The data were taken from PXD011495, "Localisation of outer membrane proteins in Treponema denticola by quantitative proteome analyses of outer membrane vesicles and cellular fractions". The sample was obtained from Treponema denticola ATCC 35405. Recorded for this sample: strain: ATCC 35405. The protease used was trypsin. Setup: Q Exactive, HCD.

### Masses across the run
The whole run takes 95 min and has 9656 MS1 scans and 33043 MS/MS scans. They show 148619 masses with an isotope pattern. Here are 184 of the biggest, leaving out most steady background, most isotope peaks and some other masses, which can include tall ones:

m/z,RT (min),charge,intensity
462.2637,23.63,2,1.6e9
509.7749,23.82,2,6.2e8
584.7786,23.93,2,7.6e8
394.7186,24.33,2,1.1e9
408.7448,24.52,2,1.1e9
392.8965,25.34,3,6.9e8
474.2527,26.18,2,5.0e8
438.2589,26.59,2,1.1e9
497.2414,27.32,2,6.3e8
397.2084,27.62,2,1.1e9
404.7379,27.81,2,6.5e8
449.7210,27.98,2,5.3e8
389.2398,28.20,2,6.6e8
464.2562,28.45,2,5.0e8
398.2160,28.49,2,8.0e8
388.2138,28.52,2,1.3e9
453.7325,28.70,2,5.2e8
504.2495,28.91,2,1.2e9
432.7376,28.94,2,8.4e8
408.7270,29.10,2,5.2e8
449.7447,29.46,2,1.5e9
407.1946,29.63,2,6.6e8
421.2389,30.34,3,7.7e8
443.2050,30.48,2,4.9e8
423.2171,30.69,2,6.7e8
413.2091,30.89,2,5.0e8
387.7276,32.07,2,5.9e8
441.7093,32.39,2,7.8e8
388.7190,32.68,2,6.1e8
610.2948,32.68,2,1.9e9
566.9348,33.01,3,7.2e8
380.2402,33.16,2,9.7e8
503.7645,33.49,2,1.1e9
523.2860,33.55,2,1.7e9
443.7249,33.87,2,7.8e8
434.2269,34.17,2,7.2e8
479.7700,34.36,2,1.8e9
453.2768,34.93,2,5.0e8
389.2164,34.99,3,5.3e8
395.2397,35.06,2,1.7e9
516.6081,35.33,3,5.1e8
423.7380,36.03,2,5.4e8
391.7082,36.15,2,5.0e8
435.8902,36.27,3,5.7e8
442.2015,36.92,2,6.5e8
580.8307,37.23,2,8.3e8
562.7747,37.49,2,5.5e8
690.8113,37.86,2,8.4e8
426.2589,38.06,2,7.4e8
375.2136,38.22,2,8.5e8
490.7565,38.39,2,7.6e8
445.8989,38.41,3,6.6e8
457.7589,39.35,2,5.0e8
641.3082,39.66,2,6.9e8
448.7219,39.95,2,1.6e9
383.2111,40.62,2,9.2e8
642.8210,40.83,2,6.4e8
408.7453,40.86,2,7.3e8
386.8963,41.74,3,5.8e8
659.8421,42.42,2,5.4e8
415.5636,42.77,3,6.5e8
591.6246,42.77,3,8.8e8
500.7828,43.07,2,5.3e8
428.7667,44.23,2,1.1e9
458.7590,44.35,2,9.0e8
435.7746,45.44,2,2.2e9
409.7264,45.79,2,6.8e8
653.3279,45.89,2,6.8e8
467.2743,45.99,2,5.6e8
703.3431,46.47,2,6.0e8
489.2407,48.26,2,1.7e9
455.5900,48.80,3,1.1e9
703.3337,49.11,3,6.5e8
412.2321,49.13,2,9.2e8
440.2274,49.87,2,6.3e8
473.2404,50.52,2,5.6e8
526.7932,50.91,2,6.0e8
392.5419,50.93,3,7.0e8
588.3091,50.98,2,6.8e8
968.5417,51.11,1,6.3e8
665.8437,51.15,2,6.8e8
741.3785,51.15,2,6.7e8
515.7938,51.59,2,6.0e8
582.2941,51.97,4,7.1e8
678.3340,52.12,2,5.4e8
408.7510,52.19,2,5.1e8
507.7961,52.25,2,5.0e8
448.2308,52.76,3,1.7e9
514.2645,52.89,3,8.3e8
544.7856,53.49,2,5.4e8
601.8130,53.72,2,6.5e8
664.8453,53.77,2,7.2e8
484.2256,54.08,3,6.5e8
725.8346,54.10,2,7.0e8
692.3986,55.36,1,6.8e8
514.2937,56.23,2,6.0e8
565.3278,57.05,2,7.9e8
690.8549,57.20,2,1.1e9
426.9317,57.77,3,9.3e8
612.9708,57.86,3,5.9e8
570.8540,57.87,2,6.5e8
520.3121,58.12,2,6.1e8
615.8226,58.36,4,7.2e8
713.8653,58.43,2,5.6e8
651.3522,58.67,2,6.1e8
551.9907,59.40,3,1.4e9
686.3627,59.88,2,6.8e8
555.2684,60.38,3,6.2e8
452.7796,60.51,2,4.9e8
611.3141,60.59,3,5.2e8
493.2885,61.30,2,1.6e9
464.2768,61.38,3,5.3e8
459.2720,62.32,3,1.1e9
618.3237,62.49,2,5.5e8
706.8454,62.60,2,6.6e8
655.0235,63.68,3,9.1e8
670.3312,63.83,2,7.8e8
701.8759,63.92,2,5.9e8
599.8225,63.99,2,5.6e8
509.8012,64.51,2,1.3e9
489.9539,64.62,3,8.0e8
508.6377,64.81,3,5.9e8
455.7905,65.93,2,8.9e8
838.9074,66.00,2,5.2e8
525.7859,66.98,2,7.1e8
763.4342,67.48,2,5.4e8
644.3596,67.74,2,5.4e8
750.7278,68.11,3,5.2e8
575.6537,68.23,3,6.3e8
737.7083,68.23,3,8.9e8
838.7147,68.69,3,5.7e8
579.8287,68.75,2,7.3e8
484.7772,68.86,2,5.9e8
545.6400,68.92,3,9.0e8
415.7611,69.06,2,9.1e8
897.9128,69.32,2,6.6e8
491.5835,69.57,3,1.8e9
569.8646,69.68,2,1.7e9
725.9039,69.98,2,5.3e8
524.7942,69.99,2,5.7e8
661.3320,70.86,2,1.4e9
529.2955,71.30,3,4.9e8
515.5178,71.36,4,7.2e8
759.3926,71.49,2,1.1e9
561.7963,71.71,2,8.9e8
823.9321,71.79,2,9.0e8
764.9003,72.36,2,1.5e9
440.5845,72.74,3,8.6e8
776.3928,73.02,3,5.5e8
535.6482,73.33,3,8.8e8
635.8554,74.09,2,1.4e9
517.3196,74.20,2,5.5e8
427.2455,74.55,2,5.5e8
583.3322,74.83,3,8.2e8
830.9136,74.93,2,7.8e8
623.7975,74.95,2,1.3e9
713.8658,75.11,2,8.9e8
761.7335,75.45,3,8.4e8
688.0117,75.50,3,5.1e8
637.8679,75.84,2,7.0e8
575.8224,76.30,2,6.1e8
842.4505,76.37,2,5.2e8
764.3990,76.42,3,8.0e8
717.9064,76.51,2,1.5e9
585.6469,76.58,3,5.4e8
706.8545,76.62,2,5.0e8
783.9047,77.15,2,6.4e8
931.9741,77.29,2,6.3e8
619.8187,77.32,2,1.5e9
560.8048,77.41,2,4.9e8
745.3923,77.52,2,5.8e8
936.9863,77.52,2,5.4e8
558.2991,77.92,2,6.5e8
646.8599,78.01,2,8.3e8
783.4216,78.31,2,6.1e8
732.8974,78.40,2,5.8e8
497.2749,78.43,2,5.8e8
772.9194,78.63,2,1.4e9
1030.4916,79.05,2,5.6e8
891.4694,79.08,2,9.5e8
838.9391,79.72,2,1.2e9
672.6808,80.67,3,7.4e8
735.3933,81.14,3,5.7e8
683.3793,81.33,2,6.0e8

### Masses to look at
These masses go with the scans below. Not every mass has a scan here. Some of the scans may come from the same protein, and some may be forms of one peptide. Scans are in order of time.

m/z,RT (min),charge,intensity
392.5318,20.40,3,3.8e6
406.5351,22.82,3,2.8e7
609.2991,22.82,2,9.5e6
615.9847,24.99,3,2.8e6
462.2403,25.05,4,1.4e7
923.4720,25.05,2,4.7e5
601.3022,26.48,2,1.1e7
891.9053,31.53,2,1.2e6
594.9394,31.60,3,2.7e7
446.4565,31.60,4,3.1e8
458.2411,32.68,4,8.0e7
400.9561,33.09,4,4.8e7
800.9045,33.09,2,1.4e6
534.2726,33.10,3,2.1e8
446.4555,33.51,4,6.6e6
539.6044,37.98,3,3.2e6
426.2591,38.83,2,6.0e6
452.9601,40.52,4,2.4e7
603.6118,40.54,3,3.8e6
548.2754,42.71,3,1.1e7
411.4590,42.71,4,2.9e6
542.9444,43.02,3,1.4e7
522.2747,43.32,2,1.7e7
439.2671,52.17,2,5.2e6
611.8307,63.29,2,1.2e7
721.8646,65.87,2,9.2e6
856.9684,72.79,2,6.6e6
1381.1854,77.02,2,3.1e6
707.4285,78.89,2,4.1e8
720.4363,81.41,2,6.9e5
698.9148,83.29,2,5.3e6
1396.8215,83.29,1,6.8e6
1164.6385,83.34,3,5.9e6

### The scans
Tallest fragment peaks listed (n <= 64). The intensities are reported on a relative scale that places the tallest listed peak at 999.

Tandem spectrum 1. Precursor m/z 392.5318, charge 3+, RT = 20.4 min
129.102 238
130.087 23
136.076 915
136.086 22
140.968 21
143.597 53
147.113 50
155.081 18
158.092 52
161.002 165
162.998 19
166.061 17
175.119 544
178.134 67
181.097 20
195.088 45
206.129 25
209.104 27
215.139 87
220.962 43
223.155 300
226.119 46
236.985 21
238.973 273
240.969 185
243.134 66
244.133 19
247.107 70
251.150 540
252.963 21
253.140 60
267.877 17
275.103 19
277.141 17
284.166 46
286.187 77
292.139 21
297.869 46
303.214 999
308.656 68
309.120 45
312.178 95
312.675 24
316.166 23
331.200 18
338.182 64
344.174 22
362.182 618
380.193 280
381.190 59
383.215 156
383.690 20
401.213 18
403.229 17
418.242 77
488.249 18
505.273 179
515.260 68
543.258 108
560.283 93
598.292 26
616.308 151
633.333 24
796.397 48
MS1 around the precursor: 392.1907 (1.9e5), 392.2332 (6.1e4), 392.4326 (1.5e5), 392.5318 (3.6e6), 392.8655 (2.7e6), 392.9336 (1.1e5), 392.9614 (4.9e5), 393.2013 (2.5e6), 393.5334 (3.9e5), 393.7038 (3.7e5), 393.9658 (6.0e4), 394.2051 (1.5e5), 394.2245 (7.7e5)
Peak identities:
175.12 → y_1 +R
303.21 → y_2 +K
418.24 → y_3 +D
505.27 → y_4 +S
253.14 → y_4 2+
633.33 → y_5 +Q
796.40 → y_6 +Y
251.15 → b_2 +HL
380.19 → b_3 +E
543.26 → b_4 +Y
158.09 → y_1-NH3
286.19 → y_2-NH3
143.60 → y_2-NH3 2+
401.21 → y_3-NH3
488.25 → y_4-NH3
244.13 → y_4-H2O 2+
616.31 → y_5-NH3
308.66 → y_5-NH3 2+
362.18 → b_3-H2O
223.16 → a_2
515.26 → a_4
215.14 → int LE-CO
243.13 → int LE
136.08 → immonium Y
What it could be: {"HLEYQSDKR": 0.99}

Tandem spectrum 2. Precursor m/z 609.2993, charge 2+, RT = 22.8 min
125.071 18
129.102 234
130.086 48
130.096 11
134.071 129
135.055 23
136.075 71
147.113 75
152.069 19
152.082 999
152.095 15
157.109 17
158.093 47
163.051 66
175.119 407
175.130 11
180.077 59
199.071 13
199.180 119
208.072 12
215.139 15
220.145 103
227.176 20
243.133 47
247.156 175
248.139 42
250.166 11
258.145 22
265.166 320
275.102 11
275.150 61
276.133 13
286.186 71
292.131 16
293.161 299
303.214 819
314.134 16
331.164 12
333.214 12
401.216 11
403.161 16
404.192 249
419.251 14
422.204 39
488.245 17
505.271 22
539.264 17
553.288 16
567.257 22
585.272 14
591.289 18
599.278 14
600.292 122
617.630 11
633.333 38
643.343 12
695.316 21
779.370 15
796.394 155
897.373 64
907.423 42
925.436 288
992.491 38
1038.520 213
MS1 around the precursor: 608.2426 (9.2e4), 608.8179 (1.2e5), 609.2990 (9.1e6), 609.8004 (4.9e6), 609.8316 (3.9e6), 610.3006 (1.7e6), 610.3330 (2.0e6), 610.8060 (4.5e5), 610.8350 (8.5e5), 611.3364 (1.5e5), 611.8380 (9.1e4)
Relative to scan 1, the neutral mass is about 42.01 Da heavier. The peaks in common include that scan's y_1, y_2, y_4, y_5 and y_6. Shifted by that mass: scan 1's b_2 to 293.16, b_3 to 422.20, b_4 to 585.27.
Peak identities:
175.12 → y_1 +R
303.21 → y_2 +K
505.27 → y_4 +SD
633.33 → y_5 +Q
796.39 → y_6 +Y
925.44 → y_7 +E
1038.52 → y_8 +L
180.08 → b_1 +(+42.01)-H
293.16 → b_2 +L
422.20 → b_3 +E
585.27 → b_4 +Y
157.11 → y_1-H2O
158.09 → y_1-NH3
286.19 → y_2-NH3
401.22 → y_3-NH3
488.25 → y_4-NH3
779.37 → y_6-NH3
907.42 → y_7-H2O
275.15 → b_2-H2O
404.19 → b_3-H2O
567.26 → b_4-H2O
695.32 → b_5-H2O
897.37 → b_7-H2O
152.08 → a_1
265.17 → a_2
600.29 → prec-H2O 2+
215.14 → int LE-CO
243.13 → int LE
292.13 → int YQ
331.16 → int SDK
136.08 → immonium Y
What it could be: {"(+42.01)-HLEYQSDKR": 0.85}

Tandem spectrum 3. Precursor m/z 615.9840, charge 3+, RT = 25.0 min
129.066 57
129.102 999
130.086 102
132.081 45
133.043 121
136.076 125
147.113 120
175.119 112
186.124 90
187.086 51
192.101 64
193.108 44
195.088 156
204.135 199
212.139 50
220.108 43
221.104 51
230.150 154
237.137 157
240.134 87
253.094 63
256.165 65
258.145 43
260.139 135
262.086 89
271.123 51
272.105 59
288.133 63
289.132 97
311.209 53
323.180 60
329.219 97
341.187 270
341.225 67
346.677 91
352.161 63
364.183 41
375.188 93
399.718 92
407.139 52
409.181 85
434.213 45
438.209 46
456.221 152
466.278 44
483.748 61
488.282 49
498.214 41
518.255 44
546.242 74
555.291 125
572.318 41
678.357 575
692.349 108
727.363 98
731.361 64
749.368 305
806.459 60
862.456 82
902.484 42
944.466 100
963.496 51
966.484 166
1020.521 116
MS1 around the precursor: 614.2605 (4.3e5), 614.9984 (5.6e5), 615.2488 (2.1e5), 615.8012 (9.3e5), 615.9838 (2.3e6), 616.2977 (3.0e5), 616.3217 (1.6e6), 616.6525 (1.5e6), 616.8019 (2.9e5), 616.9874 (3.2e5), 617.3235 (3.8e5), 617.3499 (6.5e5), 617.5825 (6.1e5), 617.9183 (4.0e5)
Peak identities:
147.11 → y_1 +K
204.14 → y_2 +G
456.22 → y_4 +DH
555.29 → y_5 +V
692.35 → y_6 +H
346.68 → y_6 2+
749.37 → y_7 +G
375.19 → y_7 2+
862.46 → y_8 +I
963.50 → y_9 +T
1020.52 → y_10 +G
230.15 → b_2 +TK
329.22 → b_3 +V
466.28 → b_4 +H
727.36 → b_6 +M(+15.99)N
364.18 → b_6 2+
129.10 → y_1-H2O
130.09 → y_1-NH3
186.12 → y_2-H2O
438.21 → y_4-H2O
731.36 → y_7-H2O
212.14 → b_2-H2O
311.21 → b_3-H2O
966.48 → b_9-H2O
483.75 → b_9-H2O 2+
240.13 → int VGT-H2O
258.15 → int VGT
352.16 → int HVD
409.18 → int GHVD
498.21 → int VHM(+15.99)N
What it could be: {"TKVHM(+15.99)NVGTIGHVDHGK": 0.99}

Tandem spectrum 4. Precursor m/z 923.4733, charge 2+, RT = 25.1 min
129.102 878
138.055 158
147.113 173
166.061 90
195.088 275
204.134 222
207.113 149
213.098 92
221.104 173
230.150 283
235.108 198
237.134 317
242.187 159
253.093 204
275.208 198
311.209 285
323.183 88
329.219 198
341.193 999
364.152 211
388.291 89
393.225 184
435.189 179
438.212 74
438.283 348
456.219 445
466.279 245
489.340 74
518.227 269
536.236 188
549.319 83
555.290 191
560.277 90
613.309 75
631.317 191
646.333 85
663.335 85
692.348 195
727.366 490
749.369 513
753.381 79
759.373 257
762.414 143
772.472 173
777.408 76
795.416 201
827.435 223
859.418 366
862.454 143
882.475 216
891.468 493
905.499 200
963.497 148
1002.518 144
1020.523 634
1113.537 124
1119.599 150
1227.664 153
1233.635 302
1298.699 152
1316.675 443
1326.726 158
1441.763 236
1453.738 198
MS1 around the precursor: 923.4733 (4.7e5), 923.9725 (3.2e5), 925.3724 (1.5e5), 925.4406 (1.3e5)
Same neutral mass as scan 3, in a different charge state and at about the same time. The peaks in common include that scan's y_2, y_4, y_5, y_6, y_7, y_8, y_9 and y_10.
Peak identities:
147.11 → y_1 +K
204.13 → y_2 +G
341.19 → y_3 +H
456.22 → y_4 +D
555.29 → y_5 +V
692.35 → y_6 +H
749.37 → y_7 +G
862.45 → y_8 +I
963.50 → y_9 +T
1020.52 → y_10 +G
1119.60 → y_11 +V
1233.64 → y_12 +N
759.37 → y_14 2+ +HM(+15.99)
230.15 → b_2 +TK
329.22 → b_3 +V
466.28 → b_4 +H
613.31 → b_5 +M(+15.99)
646.33 → b_12 2+
753.38 → b_14 2+ +VD
129.10 → y_1-H2O
323.18 → y_3-H2O
438.21 → y_4-H2O
1002.52 → y_10-H2O
1316.68 → y_13-CH4SO
1453.74 → y_14-CH4SO
727.37 → y_14-CH4SO 2+
311.21 → b_3-H2O
1227.66 → b_12-CH4SO
1326.73 → b_13-CH4SO
1441.76 → b_14-CH4SO
438.28 → a_4
195.09 → int GH
237.13 → int VH
253.09 → int DH
What it could be: {"TKVHM(+15.99)NVGTIGHVDHGK": 0.99}

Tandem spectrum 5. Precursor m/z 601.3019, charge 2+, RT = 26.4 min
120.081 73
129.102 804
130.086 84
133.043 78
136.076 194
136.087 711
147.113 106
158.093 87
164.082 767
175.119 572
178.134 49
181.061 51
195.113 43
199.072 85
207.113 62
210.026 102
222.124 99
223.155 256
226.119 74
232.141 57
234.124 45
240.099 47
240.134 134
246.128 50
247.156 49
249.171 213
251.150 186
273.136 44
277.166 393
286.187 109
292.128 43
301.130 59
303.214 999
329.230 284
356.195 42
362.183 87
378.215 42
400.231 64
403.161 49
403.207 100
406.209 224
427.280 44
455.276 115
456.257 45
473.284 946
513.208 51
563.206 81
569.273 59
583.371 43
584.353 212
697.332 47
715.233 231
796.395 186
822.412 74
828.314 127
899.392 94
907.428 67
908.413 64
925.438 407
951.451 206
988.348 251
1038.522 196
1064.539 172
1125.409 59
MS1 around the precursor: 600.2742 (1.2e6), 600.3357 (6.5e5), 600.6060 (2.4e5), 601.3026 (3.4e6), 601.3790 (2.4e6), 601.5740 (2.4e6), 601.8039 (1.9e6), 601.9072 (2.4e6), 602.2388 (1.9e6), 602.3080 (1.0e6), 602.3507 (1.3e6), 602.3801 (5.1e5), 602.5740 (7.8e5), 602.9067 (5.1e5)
Against scan 1, this peptide measures about 26.02 Da heavier. Shared peaks include that scan's y_1, y_2 and y_6. Shifted by that mass: that scan's b_2 to 277.17, b_3 to 406.21, b_4 to 569.27.
Peak identities:
175.12 → y_1 +R
303.21 → y_2 +K
796.40 → y_6
925.44 → y_7 +E
1038.52 → y_8 +L
164.08 → b_1 +(+26.02)-H
277.17 → b_2 +L
406.21 → b_3 +E
569.27 → b_4 +Y
697.33 → b_5 +Q
899.39 → b_7 +SD
158.09 → y_1-NH3
286.19 → y_2-NH3
400.23 → y_3-H2O
907.43 → y_7-H2O
908.41 → y_7-NH3
136.09 → a_1
249.17 → a_2
378.22 → a_3
292.13 → int YQ
136.08 → immonium Y
What it could be: {"(+26.02)-HLEYQSDKR": 0.75}

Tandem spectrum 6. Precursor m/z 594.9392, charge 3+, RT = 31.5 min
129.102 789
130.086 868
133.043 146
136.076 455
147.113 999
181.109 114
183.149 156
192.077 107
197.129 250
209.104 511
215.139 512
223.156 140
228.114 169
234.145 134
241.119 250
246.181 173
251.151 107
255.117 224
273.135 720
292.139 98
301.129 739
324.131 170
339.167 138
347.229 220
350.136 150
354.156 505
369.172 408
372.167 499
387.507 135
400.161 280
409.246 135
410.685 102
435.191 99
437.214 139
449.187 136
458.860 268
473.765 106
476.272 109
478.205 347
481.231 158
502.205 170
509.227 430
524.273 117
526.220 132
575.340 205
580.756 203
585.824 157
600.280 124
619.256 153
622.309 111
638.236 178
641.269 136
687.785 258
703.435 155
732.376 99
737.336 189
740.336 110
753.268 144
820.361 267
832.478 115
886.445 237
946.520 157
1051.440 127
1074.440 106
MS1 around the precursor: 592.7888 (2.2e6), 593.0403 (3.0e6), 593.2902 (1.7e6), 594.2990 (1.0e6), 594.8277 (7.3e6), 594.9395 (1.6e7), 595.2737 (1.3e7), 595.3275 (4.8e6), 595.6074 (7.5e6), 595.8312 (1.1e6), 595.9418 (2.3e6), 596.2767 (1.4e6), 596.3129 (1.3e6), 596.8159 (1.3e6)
Peak identities:
147.11 → y_1 +K
246.18 → y_2 +V
409.25 → y_3 +Y
524.27 → y_4 +D
886.45 → y_8
301.13 → b_2 +HY
372.17 → b_3 +A
509.23 → b_4 +H
255.12 → b_4 2+
622.31 → b_5 +I
737.34 → b_6 +D
369.17 → b_6 2+
449.19 → b_7 2+ +C(+57.02)
1051.44 → b_9 +PG
526.22 → b_9 2+
687.79 → b_12 2+ +HAD
129.10 → y_1-H2O
130.09 → y_1-NH3
354.16 → b_3-H2O
273.14 → a_2
481.23 → a_4
181.11 → int AH-CO
209.10 → int AH
223.16 → int HI-CO
251.15 → int HI
292.14 → int PGH
324.13 → int HAD
350.14 → int ADY
437.21 → int AHID
478.21 → int PGHAD
641.27 → int PGHADY
133.04 → immonium C(cam)
136.08 → immonium Y
What it could be: {"HYAHIDC(+57.02)PGHADYVK": 0.99}

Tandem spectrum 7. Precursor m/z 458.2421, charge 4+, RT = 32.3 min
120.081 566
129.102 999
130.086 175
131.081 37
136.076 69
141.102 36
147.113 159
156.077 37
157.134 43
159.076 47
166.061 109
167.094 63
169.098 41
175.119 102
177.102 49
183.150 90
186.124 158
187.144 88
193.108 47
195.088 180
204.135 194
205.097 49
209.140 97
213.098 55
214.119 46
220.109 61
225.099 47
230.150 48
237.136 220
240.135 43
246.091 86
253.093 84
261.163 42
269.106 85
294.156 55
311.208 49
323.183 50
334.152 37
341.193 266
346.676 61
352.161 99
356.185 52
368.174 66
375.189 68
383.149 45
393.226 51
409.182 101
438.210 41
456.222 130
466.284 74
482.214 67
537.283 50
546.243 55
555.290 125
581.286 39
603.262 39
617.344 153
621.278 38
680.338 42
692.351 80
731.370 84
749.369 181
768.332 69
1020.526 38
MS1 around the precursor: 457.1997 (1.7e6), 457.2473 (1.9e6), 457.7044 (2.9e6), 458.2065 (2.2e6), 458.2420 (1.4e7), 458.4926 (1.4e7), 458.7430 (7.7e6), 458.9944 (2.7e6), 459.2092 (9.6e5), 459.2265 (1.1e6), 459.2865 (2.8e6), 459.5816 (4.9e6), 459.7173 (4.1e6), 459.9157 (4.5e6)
Against scan 3, this peptide measures about 15.99 Da lighter. The peaks in common include scan 3's y_2, y_4, y_5, y_6, y_6 2+, y_7, y_7 2+ and y_10. Shifted by that mass, divided by the ion's charge: that scan's b_6 2+ to 356.19.
Peak identities:
147.11 → y_1 +K
204.14 → y_2 +G
341.19 → y_3 +H
456.22 → y_4 +D
555.29 → y_5 +V
692.35 → y_6 +H
346.68 → y_6 2+
749.37 → y_7 +G
375.19 → y_7 2+
1020.53 → y_10 +GTI
230.15 → b_2 +TK
356.19 → b_6 2+
129.10 → y_1-H2O
130.09 → y_1-NH3
186.12 → y_2-H2O
323.18 → y_3-H2O
438.21 → y_4-H2O
537.28 → y_5-H2O
311.21 → b_3-H2O
294.16 → int GHV
352.16 → int HVD
368.17 → int VHM
383.15 → int HMN
409.18 → int GHVD
What it could be: {"TKVHMNVGTIGHVDHGK": 0.99}

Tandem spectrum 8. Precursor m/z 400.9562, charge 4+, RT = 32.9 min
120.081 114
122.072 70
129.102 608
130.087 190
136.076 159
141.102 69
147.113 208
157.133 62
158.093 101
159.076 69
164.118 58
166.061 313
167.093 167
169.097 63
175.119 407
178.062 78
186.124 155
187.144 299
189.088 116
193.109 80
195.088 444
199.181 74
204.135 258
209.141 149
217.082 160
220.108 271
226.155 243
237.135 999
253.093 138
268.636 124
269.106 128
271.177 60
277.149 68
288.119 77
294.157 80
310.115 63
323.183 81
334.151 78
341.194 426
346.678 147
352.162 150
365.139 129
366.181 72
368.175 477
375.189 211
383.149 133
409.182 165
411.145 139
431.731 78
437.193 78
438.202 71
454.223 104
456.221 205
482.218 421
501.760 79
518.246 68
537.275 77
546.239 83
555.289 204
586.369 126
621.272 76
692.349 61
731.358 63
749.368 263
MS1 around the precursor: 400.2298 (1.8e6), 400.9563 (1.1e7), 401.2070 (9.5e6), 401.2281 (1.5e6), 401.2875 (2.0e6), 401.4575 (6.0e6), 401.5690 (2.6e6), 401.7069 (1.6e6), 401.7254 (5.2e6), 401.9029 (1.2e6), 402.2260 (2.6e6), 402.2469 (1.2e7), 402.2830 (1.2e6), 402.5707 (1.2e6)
Against scan 7, the neutral mass is about 229.14 Da lighter. Recurring here: that scan's y_2, y_3, y_4, y_5, y_6, y_6 2+, y_7 and y_7 2+.
Peak identities:
147.11 → y_1 +K
204.14 → y_2 +G
341.19 → y_3 +H
456.22 → y_4 +D
555.29 → y_5 +V
692.35 → y_6 +H
346.68 → y_6 2+
749.37 → y_7 +G
375.19 → y_7 2+
431.73 → y_8 2+ +I
237.14 → b_2 +VH
368.18 → b_3 +M
482.22 → b_4 +N
129.10 → y_1-H2O
130.09 → y_1-NH3
186.12 → y_2-H2O
323.18 → y_3-H2O
537.28 → y_5-H2O
731.36 → y_7-H2O
366.18 → y_7-H2O 2+
501.76 → y_10-H2O 2+
209.14 → a_2
454.22 → a_4
159.08 → int GT
167.09 → int GH-CO
195.09 → int GH
253.09 → int DH
269.11 → int HM
294.16 → int GHV
310.12 → int DHG
352.16 → int HVD
383.15 → int HMN
409.18 → int GHVD
What it could be: {"VHMNVGTIGHVDHGK": 0.99}

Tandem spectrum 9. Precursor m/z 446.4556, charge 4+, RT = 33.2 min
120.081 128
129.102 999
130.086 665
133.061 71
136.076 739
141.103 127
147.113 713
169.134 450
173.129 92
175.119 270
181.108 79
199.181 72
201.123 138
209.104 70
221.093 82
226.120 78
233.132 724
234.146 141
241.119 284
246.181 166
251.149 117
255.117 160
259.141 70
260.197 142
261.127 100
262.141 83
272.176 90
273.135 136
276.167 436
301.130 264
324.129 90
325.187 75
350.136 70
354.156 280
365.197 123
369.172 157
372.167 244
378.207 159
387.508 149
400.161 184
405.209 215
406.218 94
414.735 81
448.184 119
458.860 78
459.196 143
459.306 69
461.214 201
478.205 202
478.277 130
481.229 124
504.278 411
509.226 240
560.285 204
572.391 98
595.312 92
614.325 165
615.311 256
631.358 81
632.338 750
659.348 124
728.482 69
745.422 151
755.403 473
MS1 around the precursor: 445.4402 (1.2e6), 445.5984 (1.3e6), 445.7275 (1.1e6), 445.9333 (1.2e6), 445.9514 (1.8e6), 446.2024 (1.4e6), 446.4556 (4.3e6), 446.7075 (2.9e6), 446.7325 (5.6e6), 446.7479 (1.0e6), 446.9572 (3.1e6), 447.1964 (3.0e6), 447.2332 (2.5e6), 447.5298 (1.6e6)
Same neutral mass as scan 6, in a different charge state, but 2 min later. Recurring here: that scan's b_2, b_3, b_4, b_4 2+, b_6 2+, y_1 and y_2.
Peak identities:
147.11 → y_1 +K
246.18 → y_2 +V
595.31 → y_5 +ADY
301.13 → b_2 +HY
372.17 → b_3 +A
509.23 → b_4 +H
255.12 → b_4 2+
369.17 → b_6 2+ +ID
458.86 → b_12 3+
129.10 → y_1-H2O
130.09 → y_1-NH3
354.16 → b_3-H2O
273.14 → a_2
481.23 → a_4
324.13 → int HAD
350.14 → int ADY
478.21 → int PGHAD
136.08 → immonium Y
What it could be: {"HYAHIDC(+57.02)PGHADYVK": 0.99}

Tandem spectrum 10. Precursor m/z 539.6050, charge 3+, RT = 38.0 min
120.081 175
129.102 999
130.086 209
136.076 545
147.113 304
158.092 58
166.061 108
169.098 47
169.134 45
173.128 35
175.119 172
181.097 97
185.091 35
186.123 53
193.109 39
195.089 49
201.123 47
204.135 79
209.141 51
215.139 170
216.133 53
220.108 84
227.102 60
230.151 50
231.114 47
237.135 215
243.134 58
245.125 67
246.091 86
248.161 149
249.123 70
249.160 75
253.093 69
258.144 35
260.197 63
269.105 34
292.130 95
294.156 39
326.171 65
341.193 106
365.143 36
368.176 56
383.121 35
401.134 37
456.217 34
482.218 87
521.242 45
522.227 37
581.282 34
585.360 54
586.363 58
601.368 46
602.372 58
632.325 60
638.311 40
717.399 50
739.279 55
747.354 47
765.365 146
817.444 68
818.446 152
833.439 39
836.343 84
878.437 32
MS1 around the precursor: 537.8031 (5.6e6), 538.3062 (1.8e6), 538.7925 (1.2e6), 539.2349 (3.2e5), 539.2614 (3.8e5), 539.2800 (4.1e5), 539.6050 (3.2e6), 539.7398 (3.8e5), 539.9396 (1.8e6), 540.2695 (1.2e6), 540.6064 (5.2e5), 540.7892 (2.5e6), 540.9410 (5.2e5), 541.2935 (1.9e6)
Compared with scan 8, this peptide measures about 16.00 Da heavier. Shared peaks include that scan's b_2, b_3, b_4, y_1, y_2, y_3 and y_4. Shifted by that mass: scan 8's y_7 to 765.37.
Peak identities:
147.11 → y_1 +K
204.14 → y_2 +G
341.19 → y_3 +H
456.22 → y_4 +D
765.37 → y_7 +GH(+15.99)V
237.14 → b_2 +VH
368.18 → b_3 +M
482.22 → b_4 +N
581.28 → b_5 +V
638.31 → b_6 +G
129.10 → y_1-H2O
130.09 → y_1-NH3
186.12 → y_2-H2O
747.35 → y_7-H2O
209.14 → a_2
258.14 → int VGT
What it could be: {"VHMNVGTIGH(+15.99)VDHGK": 0.70}

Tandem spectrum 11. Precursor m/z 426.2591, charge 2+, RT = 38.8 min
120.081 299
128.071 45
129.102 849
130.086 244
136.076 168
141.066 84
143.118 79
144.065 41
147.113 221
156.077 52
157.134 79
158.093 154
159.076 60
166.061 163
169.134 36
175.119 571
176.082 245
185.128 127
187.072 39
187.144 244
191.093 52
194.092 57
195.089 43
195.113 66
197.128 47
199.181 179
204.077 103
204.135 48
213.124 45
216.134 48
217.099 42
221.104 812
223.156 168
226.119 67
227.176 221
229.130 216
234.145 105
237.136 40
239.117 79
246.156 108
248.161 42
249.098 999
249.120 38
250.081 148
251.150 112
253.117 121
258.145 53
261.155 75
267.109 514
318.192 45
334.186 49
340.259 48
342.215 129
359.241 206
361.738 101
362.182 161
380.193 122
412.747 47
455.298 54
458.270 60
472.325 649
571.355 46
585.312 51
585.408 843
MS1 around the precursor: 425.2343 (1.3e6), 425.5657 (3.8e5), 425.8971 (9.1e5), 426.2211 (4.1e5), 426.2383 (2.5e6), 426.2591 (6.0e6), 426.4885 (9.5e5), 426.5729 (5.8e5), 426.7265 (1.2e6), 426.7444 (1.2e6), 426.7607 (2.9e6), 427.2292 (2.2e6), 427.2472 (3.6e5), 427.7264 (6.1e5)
Peak identities:
175.12 → y_1 +R
246.16 → y_2 +A
359.24 → y_3 +L
472.33 → y_4 +L
585.41 → y_5 +L
361.74 → y_6 2+ +H
267.11 → b_2 +EH
380.19 → b_3 +L
158.09 → y_1-NH3
229.13 → y_2-NH3
342.22 → y_3-NH3
455.30 → y_4-NH3
249.10 → b_2-H2O
362.18 → b_3-H2O
239.12 → a_2
157.13 → int LA-CO
185.13 → int LA
199.18 → int LL-CO
223.16 → int HL-CO
227.18 → int LL
251.15 → int HL
340.26 → int LLL
What it could be: {"EHLLLAR": 0.99}

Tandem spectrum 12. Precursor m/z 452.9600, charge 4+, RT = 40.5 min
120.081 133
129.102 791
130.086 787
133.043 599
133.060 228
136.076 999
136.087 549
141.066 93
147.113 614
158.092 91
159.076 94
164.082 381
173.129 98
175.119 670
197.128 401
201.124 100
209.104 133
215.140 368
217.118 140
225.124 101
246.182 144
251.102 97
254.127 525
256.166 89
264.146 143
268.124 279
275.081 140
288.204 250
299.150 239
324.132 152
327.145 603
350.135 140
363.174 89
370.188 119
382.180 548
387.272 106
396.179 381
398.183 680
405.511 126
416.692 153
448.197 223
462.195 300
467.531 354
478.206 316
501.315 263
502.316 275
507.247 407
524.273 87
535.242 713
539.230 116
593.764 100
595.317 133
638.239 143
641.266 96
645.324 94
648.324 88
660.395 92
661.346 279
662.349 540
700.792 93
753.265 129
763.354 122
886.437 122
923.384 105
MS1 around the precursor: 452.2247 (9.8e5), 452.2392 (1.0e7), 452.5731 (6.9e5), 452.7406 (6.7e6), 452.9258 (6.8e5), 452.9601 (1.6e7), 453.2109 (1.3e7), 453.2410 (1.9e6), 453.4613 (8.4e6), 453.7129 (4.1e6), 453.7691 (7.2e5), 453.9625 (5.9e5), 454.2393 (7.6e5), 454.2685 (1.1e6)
Against scan 6, the neutral mass is about 26.02 Da heavier. The peaks in common include that scan's y_1, y_2, y_4 and y_8. Moved by the same mass, divided by the ion's charge: that scan's b_2 to 327.15, b_3 to 398.18, b_4 to 535.24, b_4 2+ to 268.12, b_5 to 648.32.
Peak identities:
147.11 → y_1 +K
246.18 → y_2 +V
524.27 → y_4 +DY
886.44 → y_8
164.08 → b_1 +(+26.02)-H
327.15 → b_2 +Y
398.18 → b_3 +A
535.24 → b_4 +H
268.12 → b_4 2+
648.32 → b_5 +I
763.35 → b_6 +D
382.18 → b_6 2+
923.38 → b_7 +C(+57.02)
462.20 → b_7 2+
539.23 → b_9 2+ +PG
405.51 → b_10 3+ +H
700.79 → b_12 2+ +AD
467.53 → b_12 3+
129.10 → y_1-H2O
130.09 → y_1-NH3
507.25 → y_4-NH3
254.13 → y_4-NH3 2+
136.09 → a_1
299.15 → a_2
370.19 → a_3
209.10 → int AH
324.13 → int HAD
350.14 → int ADY
478.21 → int PGHAD
641.27 → int PGHADY
133.04 → immonium C(cam)
136.08 → immonium Y
What it could be: {"(+26.02)-HYAHIDC(+57.02)PGHADYVK": 0.90}

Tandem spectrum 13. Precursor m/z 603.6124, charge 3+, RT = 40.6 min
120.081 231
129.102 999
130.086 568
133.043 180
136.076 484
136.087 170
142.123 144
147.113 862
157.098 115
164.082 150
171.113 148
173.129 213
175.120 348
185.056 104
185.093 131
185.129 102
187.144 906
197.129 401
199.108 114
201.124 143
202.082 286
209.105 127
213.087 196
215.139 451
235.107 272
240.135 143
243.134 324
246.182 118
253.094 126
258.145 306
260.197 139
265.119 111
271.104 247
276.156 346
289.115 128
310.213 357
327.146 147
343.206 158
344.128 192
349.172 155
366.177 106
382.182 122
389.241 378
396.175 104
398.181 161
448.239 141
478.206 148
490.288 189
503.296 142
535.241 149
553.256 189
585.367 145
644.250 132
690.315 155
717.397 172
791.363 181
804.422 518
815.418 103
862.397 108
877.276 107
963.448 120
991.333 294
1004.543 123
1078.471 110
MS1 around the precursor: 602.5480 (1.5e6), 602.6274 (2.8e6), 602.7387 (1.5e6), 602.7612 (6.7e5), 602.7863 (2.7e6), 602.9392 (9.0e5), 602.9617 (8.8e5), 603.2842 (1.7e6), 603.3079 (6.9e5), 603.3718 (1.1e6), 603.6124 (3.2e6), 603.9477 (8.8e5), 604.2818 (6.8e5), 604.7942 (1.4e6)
Same neutral mass as scan 12, at another charge and at about the same time. The peaks in common include that scan's b_1, b_2, b_3, b_4, b_6 2+, y_1 and y_2.
Peak identities:
147.11 → y_1 +K
246.18 → y_2 +V
164.08 → b_1 +(+26.02)-H
327.15 → b_2 +Y
398.18 → b_3 +A
535.24 → b_4 +H
382.18 → b_6 2+ +ID
129.10 → y_1-H2O
130.09 → y_1-NH3
136.09 → a_1
133.04 → immonium C(cam)
136.08 → immonium Y
What it could be: {"(+26.02)-HYAHIDC(+57.02)PGHADYVK": 0.90}

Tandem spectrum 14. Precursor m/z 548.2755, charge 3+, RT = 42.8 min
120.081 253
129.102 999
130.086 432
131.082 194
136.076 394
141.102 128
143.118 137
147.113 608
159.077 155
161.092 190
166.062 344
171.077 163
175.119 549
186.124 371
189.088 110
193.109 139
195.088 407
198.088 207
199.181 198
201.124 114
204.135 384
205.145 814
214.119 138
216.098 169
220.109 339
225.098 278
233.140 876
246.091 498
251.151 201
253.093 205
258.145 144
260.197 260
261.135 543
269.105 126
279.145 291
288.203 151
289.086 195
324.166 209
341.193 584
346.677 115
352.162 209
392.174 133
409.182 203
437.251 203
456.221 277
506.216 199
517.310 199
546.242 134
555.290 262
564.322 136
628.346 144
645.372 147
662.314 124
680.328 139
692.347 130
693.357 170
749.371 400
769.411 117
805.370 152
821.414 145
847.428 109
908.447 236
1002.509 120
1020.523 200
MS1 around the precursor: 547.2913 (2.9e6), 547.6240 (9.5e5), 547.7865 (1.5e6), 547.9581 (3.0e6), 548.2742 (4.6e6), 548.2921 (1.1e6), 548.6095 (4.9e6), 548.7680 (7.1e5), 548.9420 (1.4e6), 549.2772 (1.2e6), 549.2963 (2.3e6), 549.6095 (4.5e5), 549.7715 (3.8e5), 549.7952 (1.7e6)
Against scan 8, the neutral mass is about 42.01 Da heavier. Recurring here: scan 8's y_1, y_2, y_3, y_4, y_5, y_6, y_6 2+ and y_7. Moved by the same mass: that scan's b_2 to 279.15.
Peak identities:
147.11 → y_1 +K
204.14 → y_2 +G
341.19 → y_3 +H
456.22 → y_4 +D
555.29 → y_5 +V
692.35 → y_6 +H
346.68 → y_6 2+
749.37 → y_7 +G
1020.52 → y_10 +GTI
279.15 → b_2 +(+42.01)-VH
129.10 → y_1-H2O
130.09 → y_1-NH3
186.12 → y_2-H2O
324.17 → y_3-NH3
1002.51 → y_10-H2O
261.14 → b_2-H2O
392.17 → b_3-H2O
506.22 → b_4-H2O
662.31 → b_6-H2O
251.15 → a_2
258.15 → int VGT
352.16 → int HVD
409.18 → int GHVD
What it could be: {"(+42.01)-VHMNVGTIGHVDHGK": 0.90}

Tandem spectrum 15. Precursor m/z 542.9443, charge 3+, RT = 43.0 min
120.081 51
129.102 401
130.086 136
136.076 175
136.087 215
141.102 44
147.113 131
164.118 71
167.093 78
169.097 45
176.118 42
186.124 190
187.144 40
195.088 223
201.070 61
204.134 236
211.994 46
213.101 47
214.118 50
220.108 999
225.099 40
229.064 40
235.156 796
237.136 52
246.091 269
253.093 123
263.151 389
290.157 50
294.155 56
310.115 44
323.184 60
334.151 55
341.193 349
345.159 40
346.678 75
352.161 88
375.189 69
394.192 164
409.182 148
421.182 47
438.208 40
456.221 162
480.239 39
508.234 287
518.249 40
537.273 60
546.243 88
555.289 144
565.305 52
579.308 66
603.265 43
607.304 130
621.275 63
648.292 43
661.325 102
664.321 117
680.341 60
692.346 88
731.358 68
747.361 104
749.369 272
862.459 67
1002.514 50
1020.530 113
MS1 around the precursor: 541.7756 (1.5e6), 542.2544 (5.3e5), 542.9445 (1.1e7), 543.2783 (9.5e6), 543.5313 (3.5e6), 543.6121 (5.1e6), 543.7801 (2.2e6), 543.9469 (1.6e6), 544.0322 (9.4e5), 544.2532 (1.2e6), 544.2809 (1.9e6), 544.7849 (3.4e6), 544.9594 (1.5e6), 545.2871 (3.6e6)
Against scan 8, this peptide measures about 26.02 Da heavier. Recurring here: that scan's y_2, y_3, y_4, y_5, y_6, y_6 2+, y_7 and y_7 2+. Shifted by that mass: that scan's b_2 to 263.15, b_3 to 394.19, b_4 to 508.23.
Peak identities:
147.11 → y_1 +K
204.13 → y_2 +G
341.19 → y_3 +H
456.22 → y_4 +D
555.29 → y_5 +V
692.35 → y_6 +H
346.68 → y_6 2+
749.37 → y_7 +G
375.19 → y_7 2+
862.46 → y_8 +I
1020.53 → y_10 +GT
263.15 → b_2 +(+26.02)-VH
394.19 → b_3 +M
508.23 → b_4 +N
607.30 → b_5 +V
664.32 → b_6 +G
129.10 → y_1-H2O
130.09 → y_1-NH3
186.12 → y_2-H2O
323.18 → y_3-H2O
438.21 → y_4-H2O
731.36 → y_7-H2O
1002.51 → y_10-H2O
747.36 → b_7-H2O
235.16 → a_2
480.24 → a_4
579.31 → a_5
537.27 → prec-NH3 3+
167.09 → int GH-CO
195.09 → int GH
214.12 → int NV
225.10 → int DH-CO
237.14 → int HV
246.09 → int MN
253.09 → int DH
294.16 → int GHV
310.12 → int DHG
345.16 → int MNV
352.16 → int HVD
409.18 → int GHVD
What it could be: {"(+26.02)-VHMNVGTIGHVDHGK": 0.90}

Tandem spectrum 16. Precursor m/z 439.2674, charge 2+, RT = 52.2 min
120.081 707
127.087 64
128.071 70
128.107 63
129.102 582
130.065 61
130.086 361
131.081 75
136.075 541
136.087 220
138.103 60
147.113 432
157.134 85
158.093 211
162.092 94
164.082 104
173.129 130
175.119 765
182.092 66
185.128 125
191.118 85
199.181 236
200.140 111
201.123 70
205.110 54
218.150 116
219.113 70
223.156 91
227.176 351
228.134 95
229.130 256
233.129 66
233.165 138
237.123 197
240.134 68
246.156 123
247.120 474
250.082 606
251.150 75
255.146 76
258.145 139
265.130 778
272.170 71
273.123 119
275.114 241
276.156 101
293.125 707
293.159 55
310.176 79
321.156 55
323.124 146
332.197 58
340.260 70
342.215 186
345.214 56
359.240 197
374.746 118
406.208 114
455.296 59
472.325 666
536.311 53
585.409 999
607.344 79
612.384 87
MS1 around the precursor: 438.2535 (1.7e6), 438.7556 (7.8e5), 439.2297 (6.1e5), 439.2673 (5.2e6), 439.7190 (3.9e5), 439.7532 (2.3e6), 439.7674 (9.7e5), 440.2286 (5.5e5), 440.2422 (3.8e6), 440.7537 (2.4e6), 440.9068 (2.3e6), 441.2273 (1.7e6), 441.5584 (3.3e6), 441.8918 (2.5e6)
Against scan 11, the neutral mass is about 26.02 Da heavier. Shared peaks include that scan's y_1, y_2, y_3, y_4 and y_5. Moved by the same mass: scan 11's b_2 to 293.13, b_3 to 406.21.
Peak identities:
175.12 → y_1 +R
246.16 → y_2 +A
359.24 → y_3 +L
472.33 → y_4 +L
585.41 → y_5 +L
293.13 → b_2 +(+26.02)-EH
406.21 → b_3 +L
158.09 → y_1-NH3
229.13 → y_2-NH3
342.22 → y_3-NH3
455.30 → y_4-NH3
275.11 → b_2-H2O
128.07 → a_1
265.13 → a_2
157.13 → int LA-CO
185.13 → int LA
199.18 → int LL-CO
223.16 → int HL-CO
227.18 → int LL
251.15 → int HL
340.26 → int LLL
What it could be: {"(+26.02)-EHLLLAR": 0.55}

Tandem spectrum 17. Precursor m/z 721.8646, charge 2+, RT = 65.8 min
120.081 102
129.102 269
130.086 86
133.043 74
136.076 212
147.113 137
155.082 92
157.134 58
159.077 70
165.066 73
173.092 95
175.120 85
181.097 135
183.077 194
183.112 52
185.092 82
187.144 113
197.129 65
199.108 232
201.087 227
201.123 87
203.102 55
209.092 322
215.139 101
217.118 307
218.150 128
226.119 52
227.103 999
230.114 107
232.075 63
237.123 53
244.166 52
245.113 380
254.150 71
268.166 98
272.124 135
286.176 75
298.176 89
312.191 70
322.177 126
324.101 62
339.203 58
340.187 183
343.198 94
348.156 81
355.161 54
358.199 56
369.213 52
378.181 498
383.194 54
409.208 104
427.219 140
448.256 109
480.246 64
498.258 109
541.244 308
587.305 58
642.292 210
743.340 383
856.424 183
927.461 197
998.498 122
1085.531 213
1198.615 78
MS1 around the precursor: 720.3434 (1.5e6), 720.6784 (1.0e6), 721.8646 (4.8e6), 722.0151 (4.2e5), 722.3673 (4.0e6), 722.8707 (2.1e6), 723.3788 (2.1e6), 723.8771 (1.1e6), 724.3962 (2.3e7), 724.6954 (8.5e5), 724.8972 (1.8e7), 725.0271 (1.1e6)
Peak identities:
147.11 → y_1 +K
218.15 → y_2 +A
378.18 → y_3 +C(+57.02)
541.24 → y_4 +Y
642.29 → y_5 +T
743.34 → y_6 +T
856.42 → y_7 +I
927.46 → y_8 +A
998.50 → y_9 +A
1085.53 → y_10 +S
1198.62 → y_11 +L
245.11 → b_2 +(+42.01)-TT
358.20 → b_3 +L
587.31 → b_6 +SAA
129.10 → y_1-H2O
130.09 → y_1-NH3
201.12 → y_2-NH3
227.10 → b_2-H2O
340.19 → b_3-H2O
427.22 → b_4-H2O
498.26 → b_5-H2O
217.12 → a_2
159.08 → int SA
185.09 → int TT-H2O
187.14 → int TL-CO
197.13 → int TL-H2O
203.10 → int TT
215.14 → int TL
230.11 → int SAA
232.08 → int C(+57.02)A
268.17 → int AIT-H2O
286.18 → int AIT
324.10 → int YC(+57.02)
343.20 → int LSAA
133.04 → immonium C(cam)
136.08 → immonium Y
What it could be: {"(+42.01)-TTLSAAITTYC(+57.02)AK": 0.85}

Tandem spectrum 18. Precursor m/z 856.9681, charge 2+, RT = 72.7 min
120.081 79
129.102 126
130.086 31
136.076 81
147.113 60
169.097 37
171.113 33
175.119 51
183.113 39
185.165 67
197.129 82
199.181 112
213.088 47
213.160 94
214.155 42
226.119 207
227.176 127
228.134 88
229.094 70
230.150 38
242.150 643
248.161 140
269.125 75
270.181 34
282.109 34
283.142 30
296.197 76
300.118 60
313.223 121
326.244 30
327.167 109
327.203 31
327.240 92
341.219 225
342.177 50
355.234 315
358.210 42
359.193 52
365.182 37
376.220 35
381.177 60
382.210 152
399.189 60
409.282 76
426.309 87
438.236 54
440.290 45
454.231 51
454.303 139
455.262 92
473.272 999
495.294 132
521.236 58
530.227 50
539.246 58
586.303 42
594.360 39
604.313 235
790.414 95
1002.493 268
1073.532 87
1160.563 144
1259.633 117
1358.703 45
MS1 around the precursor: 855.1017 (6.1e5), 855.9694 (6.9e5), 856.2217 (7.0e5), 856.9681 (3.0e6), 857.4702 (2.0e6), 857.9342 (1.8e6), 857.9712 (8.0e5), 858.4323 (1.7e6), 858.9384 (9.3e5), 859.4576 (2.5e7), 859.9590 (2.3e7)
Peak identities:
147.11 → y_1 +K
248.16 → y_2 +T
376.22 → y_3 +Q
473.27 → y_4 +P
604.31 → y_5 +M
790.41 → y_7 +SV
1002.49 → y_9 +PD
1073.53 → y_10 +A
1160.56 → y_11 +S
1259.63 → y_12 +V
1358.70 → y_13 +V
242.15 → b_3 +GAI
355.23 → b_4 +L
454.30 → b_5 +V
129.10 → y_1-H2O
130.09 → y_1-NH3
230.15 → y_2-H2O
358.21 → y_3-H2O
359.19 → y_3-NH3
455.26 → y_4-H2O
586.30 → y_5-H2O
214.16 → a_3
327.24 → a_4
426.31 → a_5
169.10 → int AP
185.17 → int LV-CO
199.18 → int IL-CO
213.09 → int PD
213.16 → int LV
226.12 → int PQ
227.18 → int IL
282.11 → int PDS-H2O
300.12 → int PDS
326.24 → int ILV
327.17 → int PQT
399.19 → int PDSV
530.23 → int PDSVM
What it could be: {"GAILVVSAPDSVMPQTK": 0.99}

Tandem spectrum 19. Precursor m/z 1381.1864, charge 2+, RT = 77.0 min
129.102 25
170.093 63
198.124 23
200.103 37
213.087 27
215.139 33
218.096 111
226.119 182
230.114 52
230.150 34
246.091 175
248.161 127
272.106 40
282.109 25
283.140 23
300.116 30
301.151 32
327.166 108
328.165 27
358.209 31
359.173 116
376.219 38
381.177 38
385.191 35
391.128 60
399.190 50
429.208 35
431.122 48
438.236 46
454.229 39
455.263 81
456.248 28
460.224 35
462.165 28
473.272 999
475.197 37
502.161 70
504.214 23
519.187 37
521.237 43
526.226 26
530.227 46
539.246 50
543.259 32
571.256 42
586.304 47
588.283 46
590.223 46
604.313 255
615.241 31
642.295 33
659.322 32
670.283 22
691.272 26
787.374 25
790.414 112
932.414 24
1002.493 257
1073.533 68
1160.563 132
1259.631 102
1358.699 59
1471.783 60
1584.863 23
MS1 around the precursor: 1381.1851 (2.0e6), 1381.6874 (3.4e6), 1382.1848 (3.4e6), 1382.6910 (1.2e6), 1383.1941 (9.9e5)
Compared with scan 18, the neutral mass is about 1048.44 Da heavier. Shared peaks include scan 18's y_4, y_5, y_7, y_9, y_10, y_11, y_12 and y_13.
Peak identities:
248.16 → y_2 +TK
376.22 → y_3 +Q
473.27 → y_4 +P
604.31 → y_5 +M
790.41 → y_7 +SV
1002.49 → y_9 +PD
1073.53 → y_10 +A
1160.56 → y_11 +S
1259.63 → y_12 +V
1358.70 → y_13 +V
1471.78 → y_14 +L
1584.86 → y_15 +I
246.09 → b_2 +NM
359.17 → b_3 +I
460.22 → b_4 +T
588.28 → b_6 +GA
659.32 → b_7 +A
787.37 → b_8 +Q
129.10 → y_1-H2O
230.15 → y_2-H2O
358.21 → y_3-H2O
455.26 → y_4-H2O
456.25 → y_4-NH3
586.30 → y_5-H2O
571.26 → b_6-NH3
642.30 → b_7-NH3
218.10 → a_2
198.12 → int PQ-CO
200.10 → int AQ
213.09 → int PD
215.14 → int IT
226.12 → int PQ
230.11 → int QT
301.15 → int TGAA
327.17 → int PQT
391.13 → int QM(+15.99)D
399.19 → int PDSV
462.17 → int AQM(+15.99)D
530.23 → int PDSVM
What it could be: {"NMITGAAQM(+15.99)DGAILVVSAPDSVMPQTK": 0.99}

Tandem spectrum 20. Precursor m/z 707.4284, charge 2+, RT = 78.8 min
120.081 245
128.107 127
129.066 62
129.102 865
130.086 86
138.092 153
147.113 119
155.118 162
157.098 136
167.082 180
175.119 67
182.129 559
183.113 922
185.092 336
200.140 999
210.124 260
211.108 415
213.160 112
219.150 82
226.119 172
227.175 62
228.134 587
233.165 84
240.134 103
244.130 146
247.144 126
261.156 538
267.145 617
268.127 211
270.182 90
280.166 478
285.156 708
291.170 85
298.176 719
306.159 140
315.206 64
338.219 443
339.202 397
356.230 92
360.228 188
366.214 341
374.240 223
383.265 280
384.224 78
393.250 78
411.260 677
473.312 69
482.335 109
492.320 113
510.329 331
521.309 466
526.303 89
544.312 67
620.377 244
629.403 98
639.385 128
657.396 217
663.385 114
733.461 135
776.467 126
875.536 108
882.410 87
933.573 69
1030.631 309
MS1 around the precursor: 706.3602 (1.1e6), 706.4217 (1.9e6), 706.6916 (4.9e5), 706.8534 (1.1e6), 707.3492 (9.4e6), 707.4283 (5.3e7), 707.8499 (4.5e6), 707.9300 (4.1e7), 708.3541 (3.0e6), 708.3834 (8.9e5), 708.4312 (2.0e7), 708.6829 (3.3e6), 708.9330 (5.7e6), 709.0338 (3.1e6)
Peak identities:
147.11 → y_1 +K
261.16 → y_2 +N
374.24 → y_3 +L
521.31 → y_4 +F
620.38 → y_5 +V
733.46 → y_6 +I
933.57 → y_8 +SI
1030.63 → y_9 +P
228.13 → b_2 +QV
285.16 → b_3 +G
384.22 → b_4 +V
129.10 → y_1-H2O
130.09 → y_1-NH3
244.13 → y_2-NH3
356.23 → y_3-H2O
210.12 → b_2-H2O
211.11 → b_2-NH3
267.15 → b_3-H2O
268.13 → b_3-NH3
366.21 → b_4-H2O
663.39 → b_7-H2O
776.47 → b_8-H2O
875.54 → b_9-H2O
200.14 → a_2
157.10 → int VG
167.08 → int PS-H2O
185.09 → int PS
213.16 → int IV
219.15 → int VF-CO
227.18 → int II
247.14 → int VF
280.17 → int PSI-H2O
298.18 → int PSI
360.23 → int IVF
411.26 → int PSII
473.31 → int IIVF
510.33 → int PSIIV
657.40 → int PSIIVF
120.08 → immonium F
What it could be: {"QVGVPSIIVFLNK": 0.99}

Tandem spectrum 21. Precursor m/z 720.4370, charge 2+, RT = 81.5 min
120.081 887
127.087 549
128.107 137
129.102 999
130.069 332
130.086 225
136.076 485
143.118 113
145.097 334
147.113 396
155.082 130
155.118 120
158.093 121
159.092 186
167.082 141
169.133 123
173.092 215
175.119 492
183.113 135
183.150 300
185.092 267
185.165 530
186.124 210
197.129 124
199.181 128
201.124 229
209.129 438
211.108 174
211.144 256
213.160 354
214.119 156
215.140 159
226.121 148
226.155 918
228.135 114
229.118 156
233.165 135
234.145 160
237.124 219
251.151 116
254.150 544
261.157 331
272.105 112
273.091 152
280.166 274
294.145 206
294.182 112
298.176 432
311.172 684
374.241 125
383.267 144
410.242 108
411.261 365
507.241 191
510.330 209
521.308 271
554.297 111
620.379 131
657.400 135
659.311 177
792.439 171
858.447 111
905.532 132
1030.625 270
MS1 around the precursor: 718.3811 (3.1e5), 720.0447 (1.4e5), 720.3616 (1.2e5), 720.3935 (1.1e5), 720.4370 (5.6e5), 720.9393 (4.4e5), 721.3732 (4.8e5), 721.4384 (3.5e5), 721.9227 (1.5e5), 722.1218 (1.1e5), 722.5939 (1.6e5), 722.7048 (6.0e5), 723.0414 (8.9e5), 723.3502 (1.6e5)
Against scan 20, this peptide measures about 26.02 Da heavier. Shared peaks include scan 20's y_1, y_2, y_3, y_4, y_5 and y_9. Moved by the same mass: that scan's b_2 to 254.15, b_3 to 311.17, b_4 to 410.24.
Peak identities:
147.11 → y_1 +K
261.16 → y_2 +N
374.24 → y_3 +L
521.31 → y_4 +F
620.38 → y_5 +V
1030.63 → y_9
155.08 → b_1 +(+26.02)-Q
254.15 → b_2 +V
311.17 → b_3 +G
410.24 → b_4 +V
129.10 → y_1-H2O
130.09 → y_1-NH3
237.12 → b_2-NH3
294.15 → b_3-NH3
127.09 → a_1
226.16 → a_2
280.17 → int PSI-H2O
298.18 → int PSI
411.26 → int PSII
510.33 → int PSIIV
657.40 → int PSIIVF
120.08 → immonium F
What it could be: {"(+26.02)-QVGVPSIIVFLNK": 0.90}

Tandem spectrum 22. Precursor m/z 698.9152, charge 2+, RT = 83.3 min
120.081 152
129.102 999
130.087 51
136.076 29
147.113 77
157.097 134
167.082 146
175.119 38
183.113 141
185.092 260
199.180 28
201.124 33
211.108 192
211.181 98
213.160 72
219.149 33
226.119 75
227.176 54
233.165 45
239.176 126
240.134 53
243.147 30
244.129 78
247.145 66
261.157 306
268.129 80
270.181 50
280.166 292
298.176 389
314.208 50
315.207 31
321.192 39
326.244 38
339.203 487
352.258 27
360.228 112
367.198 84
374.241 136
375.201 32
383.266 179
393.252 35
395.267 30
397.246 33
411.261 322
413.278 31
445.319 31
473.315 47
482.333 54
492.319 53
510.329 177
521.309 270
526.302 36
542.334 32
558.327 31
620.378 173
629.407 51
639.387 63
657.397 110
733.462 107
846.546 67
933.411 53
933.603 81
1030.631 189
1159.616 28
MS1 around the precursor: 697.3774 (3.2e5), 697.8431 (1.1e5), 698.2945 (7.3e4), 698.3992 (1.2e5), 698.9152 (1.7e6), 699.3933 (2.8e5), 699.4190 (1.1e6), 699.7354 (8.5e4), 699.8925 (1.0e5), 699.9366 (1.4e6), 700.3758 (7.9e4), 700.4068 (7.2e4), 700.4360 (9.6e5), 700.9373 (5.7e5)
Against scan 20, the neutral mass is about 17.03 Da lighter. The peaks in common include that scan's y_1, y_2, y_3, y_4, y_5, y_6 and y_9. Moved by the same mass: scan 20's b_2 to 211.11, b_3 to 268.13, b_4 to 367.20.
Peak identities:
147.11 → y_1 +K
261.16 → y_2 +N
374.24 → y_3 +L
521.31 → y_4 +F
620.38 → y_5 +V
733.46 → y_6 +I
846.55 → y_7 +I
1030.63 → y_9 +PS
211.11 → b_2 +(-17.03)-QV
268.13 → b_3 +G
367.20 → b_4 +V
129.10 → y_1-H2O
130.09 → y_1-NH3
243.15 → y_2-H2O
244.13 → y_2-NH3
183.11 → a_2
240.13 → a_3
339.20 → a_4
280.17 → int PSI-H2O
298.18 → int PSI
314.21 → int SII
326.24 → int IIV
360.23 → int IVF
375.20 → int FLN
397.25 → int VPSI
411.26 → int PSII
413.28 → int SIIV
473.32 → int IIVF
510.33 → int PSIIV
657.40 → int PSIIVF
120.08 → immonium F
What it could be: {"(-17.03)-QVGVPSIIVFLNK": 0.99}

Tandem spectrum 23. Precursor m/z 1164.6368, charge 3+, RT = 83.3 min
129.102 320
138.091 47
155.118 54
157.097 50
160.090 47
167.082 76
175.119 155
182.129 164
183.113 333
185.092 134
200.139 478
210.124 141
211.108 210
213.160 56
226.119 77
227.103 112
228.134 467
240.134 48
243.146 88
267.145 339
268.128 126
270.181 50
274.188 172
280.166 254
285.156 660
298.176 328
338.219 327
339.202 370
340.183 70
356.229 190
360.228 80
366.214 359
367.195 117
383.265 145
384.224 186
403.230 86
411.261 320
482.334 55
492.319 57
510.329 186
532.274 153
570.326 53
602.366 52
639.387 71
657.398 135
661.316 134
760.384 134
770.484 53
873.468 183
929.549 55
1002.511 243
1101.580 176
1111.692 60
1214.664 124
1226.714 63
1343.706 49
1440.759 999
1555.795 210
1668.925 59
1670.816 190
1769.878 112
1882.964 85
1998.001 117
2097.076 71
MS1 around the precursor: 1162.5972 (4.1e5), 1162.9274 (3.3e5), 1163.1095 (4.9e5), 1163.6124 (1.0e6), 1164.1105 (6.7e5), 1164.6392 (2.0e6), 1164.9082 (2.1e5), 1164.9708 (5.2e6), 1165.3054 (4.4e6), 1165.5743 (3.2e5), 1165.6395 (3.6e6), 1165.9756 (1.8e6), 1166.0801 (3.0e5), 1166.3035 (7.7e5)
Against scan 20, this peptide measures about 2078.05 Da heavier. Recurring here: that scan's b_2, b_3 and b_4.
Peak identities:
175.12 → y_1 +R
274.19 → y_2 +V
403.23 → y_3 +E
532.27 → y_4 +E
661.32 → y_5 +E
760.38 → y_6 +V
873.47 → y_7 +L
1002.51 → y_8 +E
1101.58 → y_9 +V
1214.66 → y_10 +L
1343.71 → y_11 +E
1440.76 → y_12 +P
1555.80 → y_13 +D
1670.82 → y_14 +D
1769.88 → y_15 +V
1882.96 → y_16 +L
1998.00 → y_17 +D
2097.08 → y_18 +V
228.13 → b_2 +QV
285.16 → b_3 +G
384.22 → b_4 +V
210.12 → b_2-H2O
211.11 → b_2-NH3
267.15 → b_3-H2O
268.13 → b_3-NH3
366.21 → b_4-H2O
367.20 → b_4-NH3
200.14 → a_2
356.23 → a_4
129.10 → int VG-CO
157.10 → int VG
167.08 → int PS-H2O
185.09 → int PS
213.16 → int IV
227.10 → int PE
243.15 → int NK
280.17 → int PSI-H2O
298.18 → int PSI
360.23 → int IVF
411.26 → int PSII
510.33 → int PSIIV
657.40 → int PSIIVF
What it could be: {"QVGVPSIIVFLNKVDLVDDPELVELVEEEVR": 0.99}

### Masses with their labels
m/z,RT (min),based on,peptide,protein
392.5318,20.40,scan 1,HLEYQSDKR,tuf
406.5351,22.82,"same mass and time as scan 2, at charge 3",(+42.01)-HLEYQSDKR,tuf
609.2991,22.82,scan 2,(+42.01)-HLEYQSDKR,tuf
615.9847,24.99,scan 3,TKVHM(+15.99)NVGTIGHVDHGK,tuf
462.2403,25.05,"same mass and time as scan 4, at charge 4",TKVHM(+15.99)NVGTIGHVDHGK,tuf
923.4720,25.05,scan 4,TKVHM(+15.99)NVGTIGHVDHGK,tuf
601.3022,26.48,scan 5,(+26.02)-HLEYQSDKR (uncertain),"tuf, if the peptide is right"
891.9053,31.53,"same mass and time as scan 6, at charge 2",HYAHIDC(+57.02)PGHADYVK,tuf
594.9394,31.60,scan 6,HYAHIDC(+57.02)PGHADYVK,tuf
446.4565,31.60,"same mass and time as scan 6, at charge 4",HYAHIDC(+57.02)PGHADYVK,tuf
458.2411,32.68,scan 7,TKVHMNVGTIGHVDHGK,tuf
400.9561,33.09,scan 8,VHMNVGTIGHVDHGK,tuf
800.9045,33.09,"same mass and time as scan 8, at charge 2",VHMNVGTIGHVDHGK,tuf
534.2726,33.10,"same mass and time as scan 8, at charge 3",VHMNVGTIGHVDHGK,tuf
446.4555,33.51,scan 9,HYAHIDC(+57.02)PGHADYVK,tuf
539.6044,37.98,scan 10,VHMNVGTIGH(+15.99)VDHGK (uncertain),"tuf, if the peptide is right"
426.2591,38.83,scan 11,EHLLLAR,tuf
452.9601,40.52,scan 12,(+26.02)-HYAHIDC(+57.02)PGHADYVK,tuf
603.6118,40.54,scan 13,(+26.02)-HYAHIDC(+57.02)PGHADYVK,tuf
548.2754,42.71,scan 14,(+42.01)-VHMNVGTIGHVDHGK,tuf
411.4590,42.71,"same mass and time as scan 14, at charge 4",(+42.01)-VHMNVGTIGHVDHGK,tuf
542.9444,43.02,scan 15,(+26.02)-VHMNVGTIGHVDHGK,tuf
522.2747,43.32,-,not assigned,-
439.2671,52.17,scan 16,(+26.02)-EHLLLAR (uncertain),"tuf, if the peptide is right"
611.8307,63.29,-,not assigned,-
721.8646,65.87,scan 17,(+42.01)-TTLSAAITTYC(+57.02)AK,tuf
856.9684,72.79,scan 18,GAILVVSAPDSVMPQTK,tuf
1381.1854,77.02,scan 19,NMITGAAQM(+15.99)DGAILVVSAPDSVMPQTK,tuf
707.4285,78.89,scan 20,QVGVPSIIVFLNK,tuf
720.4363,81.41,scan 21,(+26.02)-QVGVPSIIVFLNK,tuf
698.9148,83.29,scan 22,(-17.03)-QVGVPSIIVFLNK,tuf
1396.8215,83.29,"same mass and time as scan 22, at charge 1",(-17.03)-QVGVPSIIVFLNK,tuf
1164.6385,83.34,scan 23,QVGVPSIIVFLNKVDLVDDPELVELVEEEVR,tuf

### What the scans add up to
- Scans 1, 2, 3, 4, 6, 7, 8, 9, 11, 12, 13, 14, 15, 17, 18, 19, 20, 21, 22 and 23: 10 peptides of Elongation factor Tu (tuf, Q73PN3). These scans cover residues 9-38 and 67-155 of its 395 residues. Scans 5, 10 and 16 may belong here too.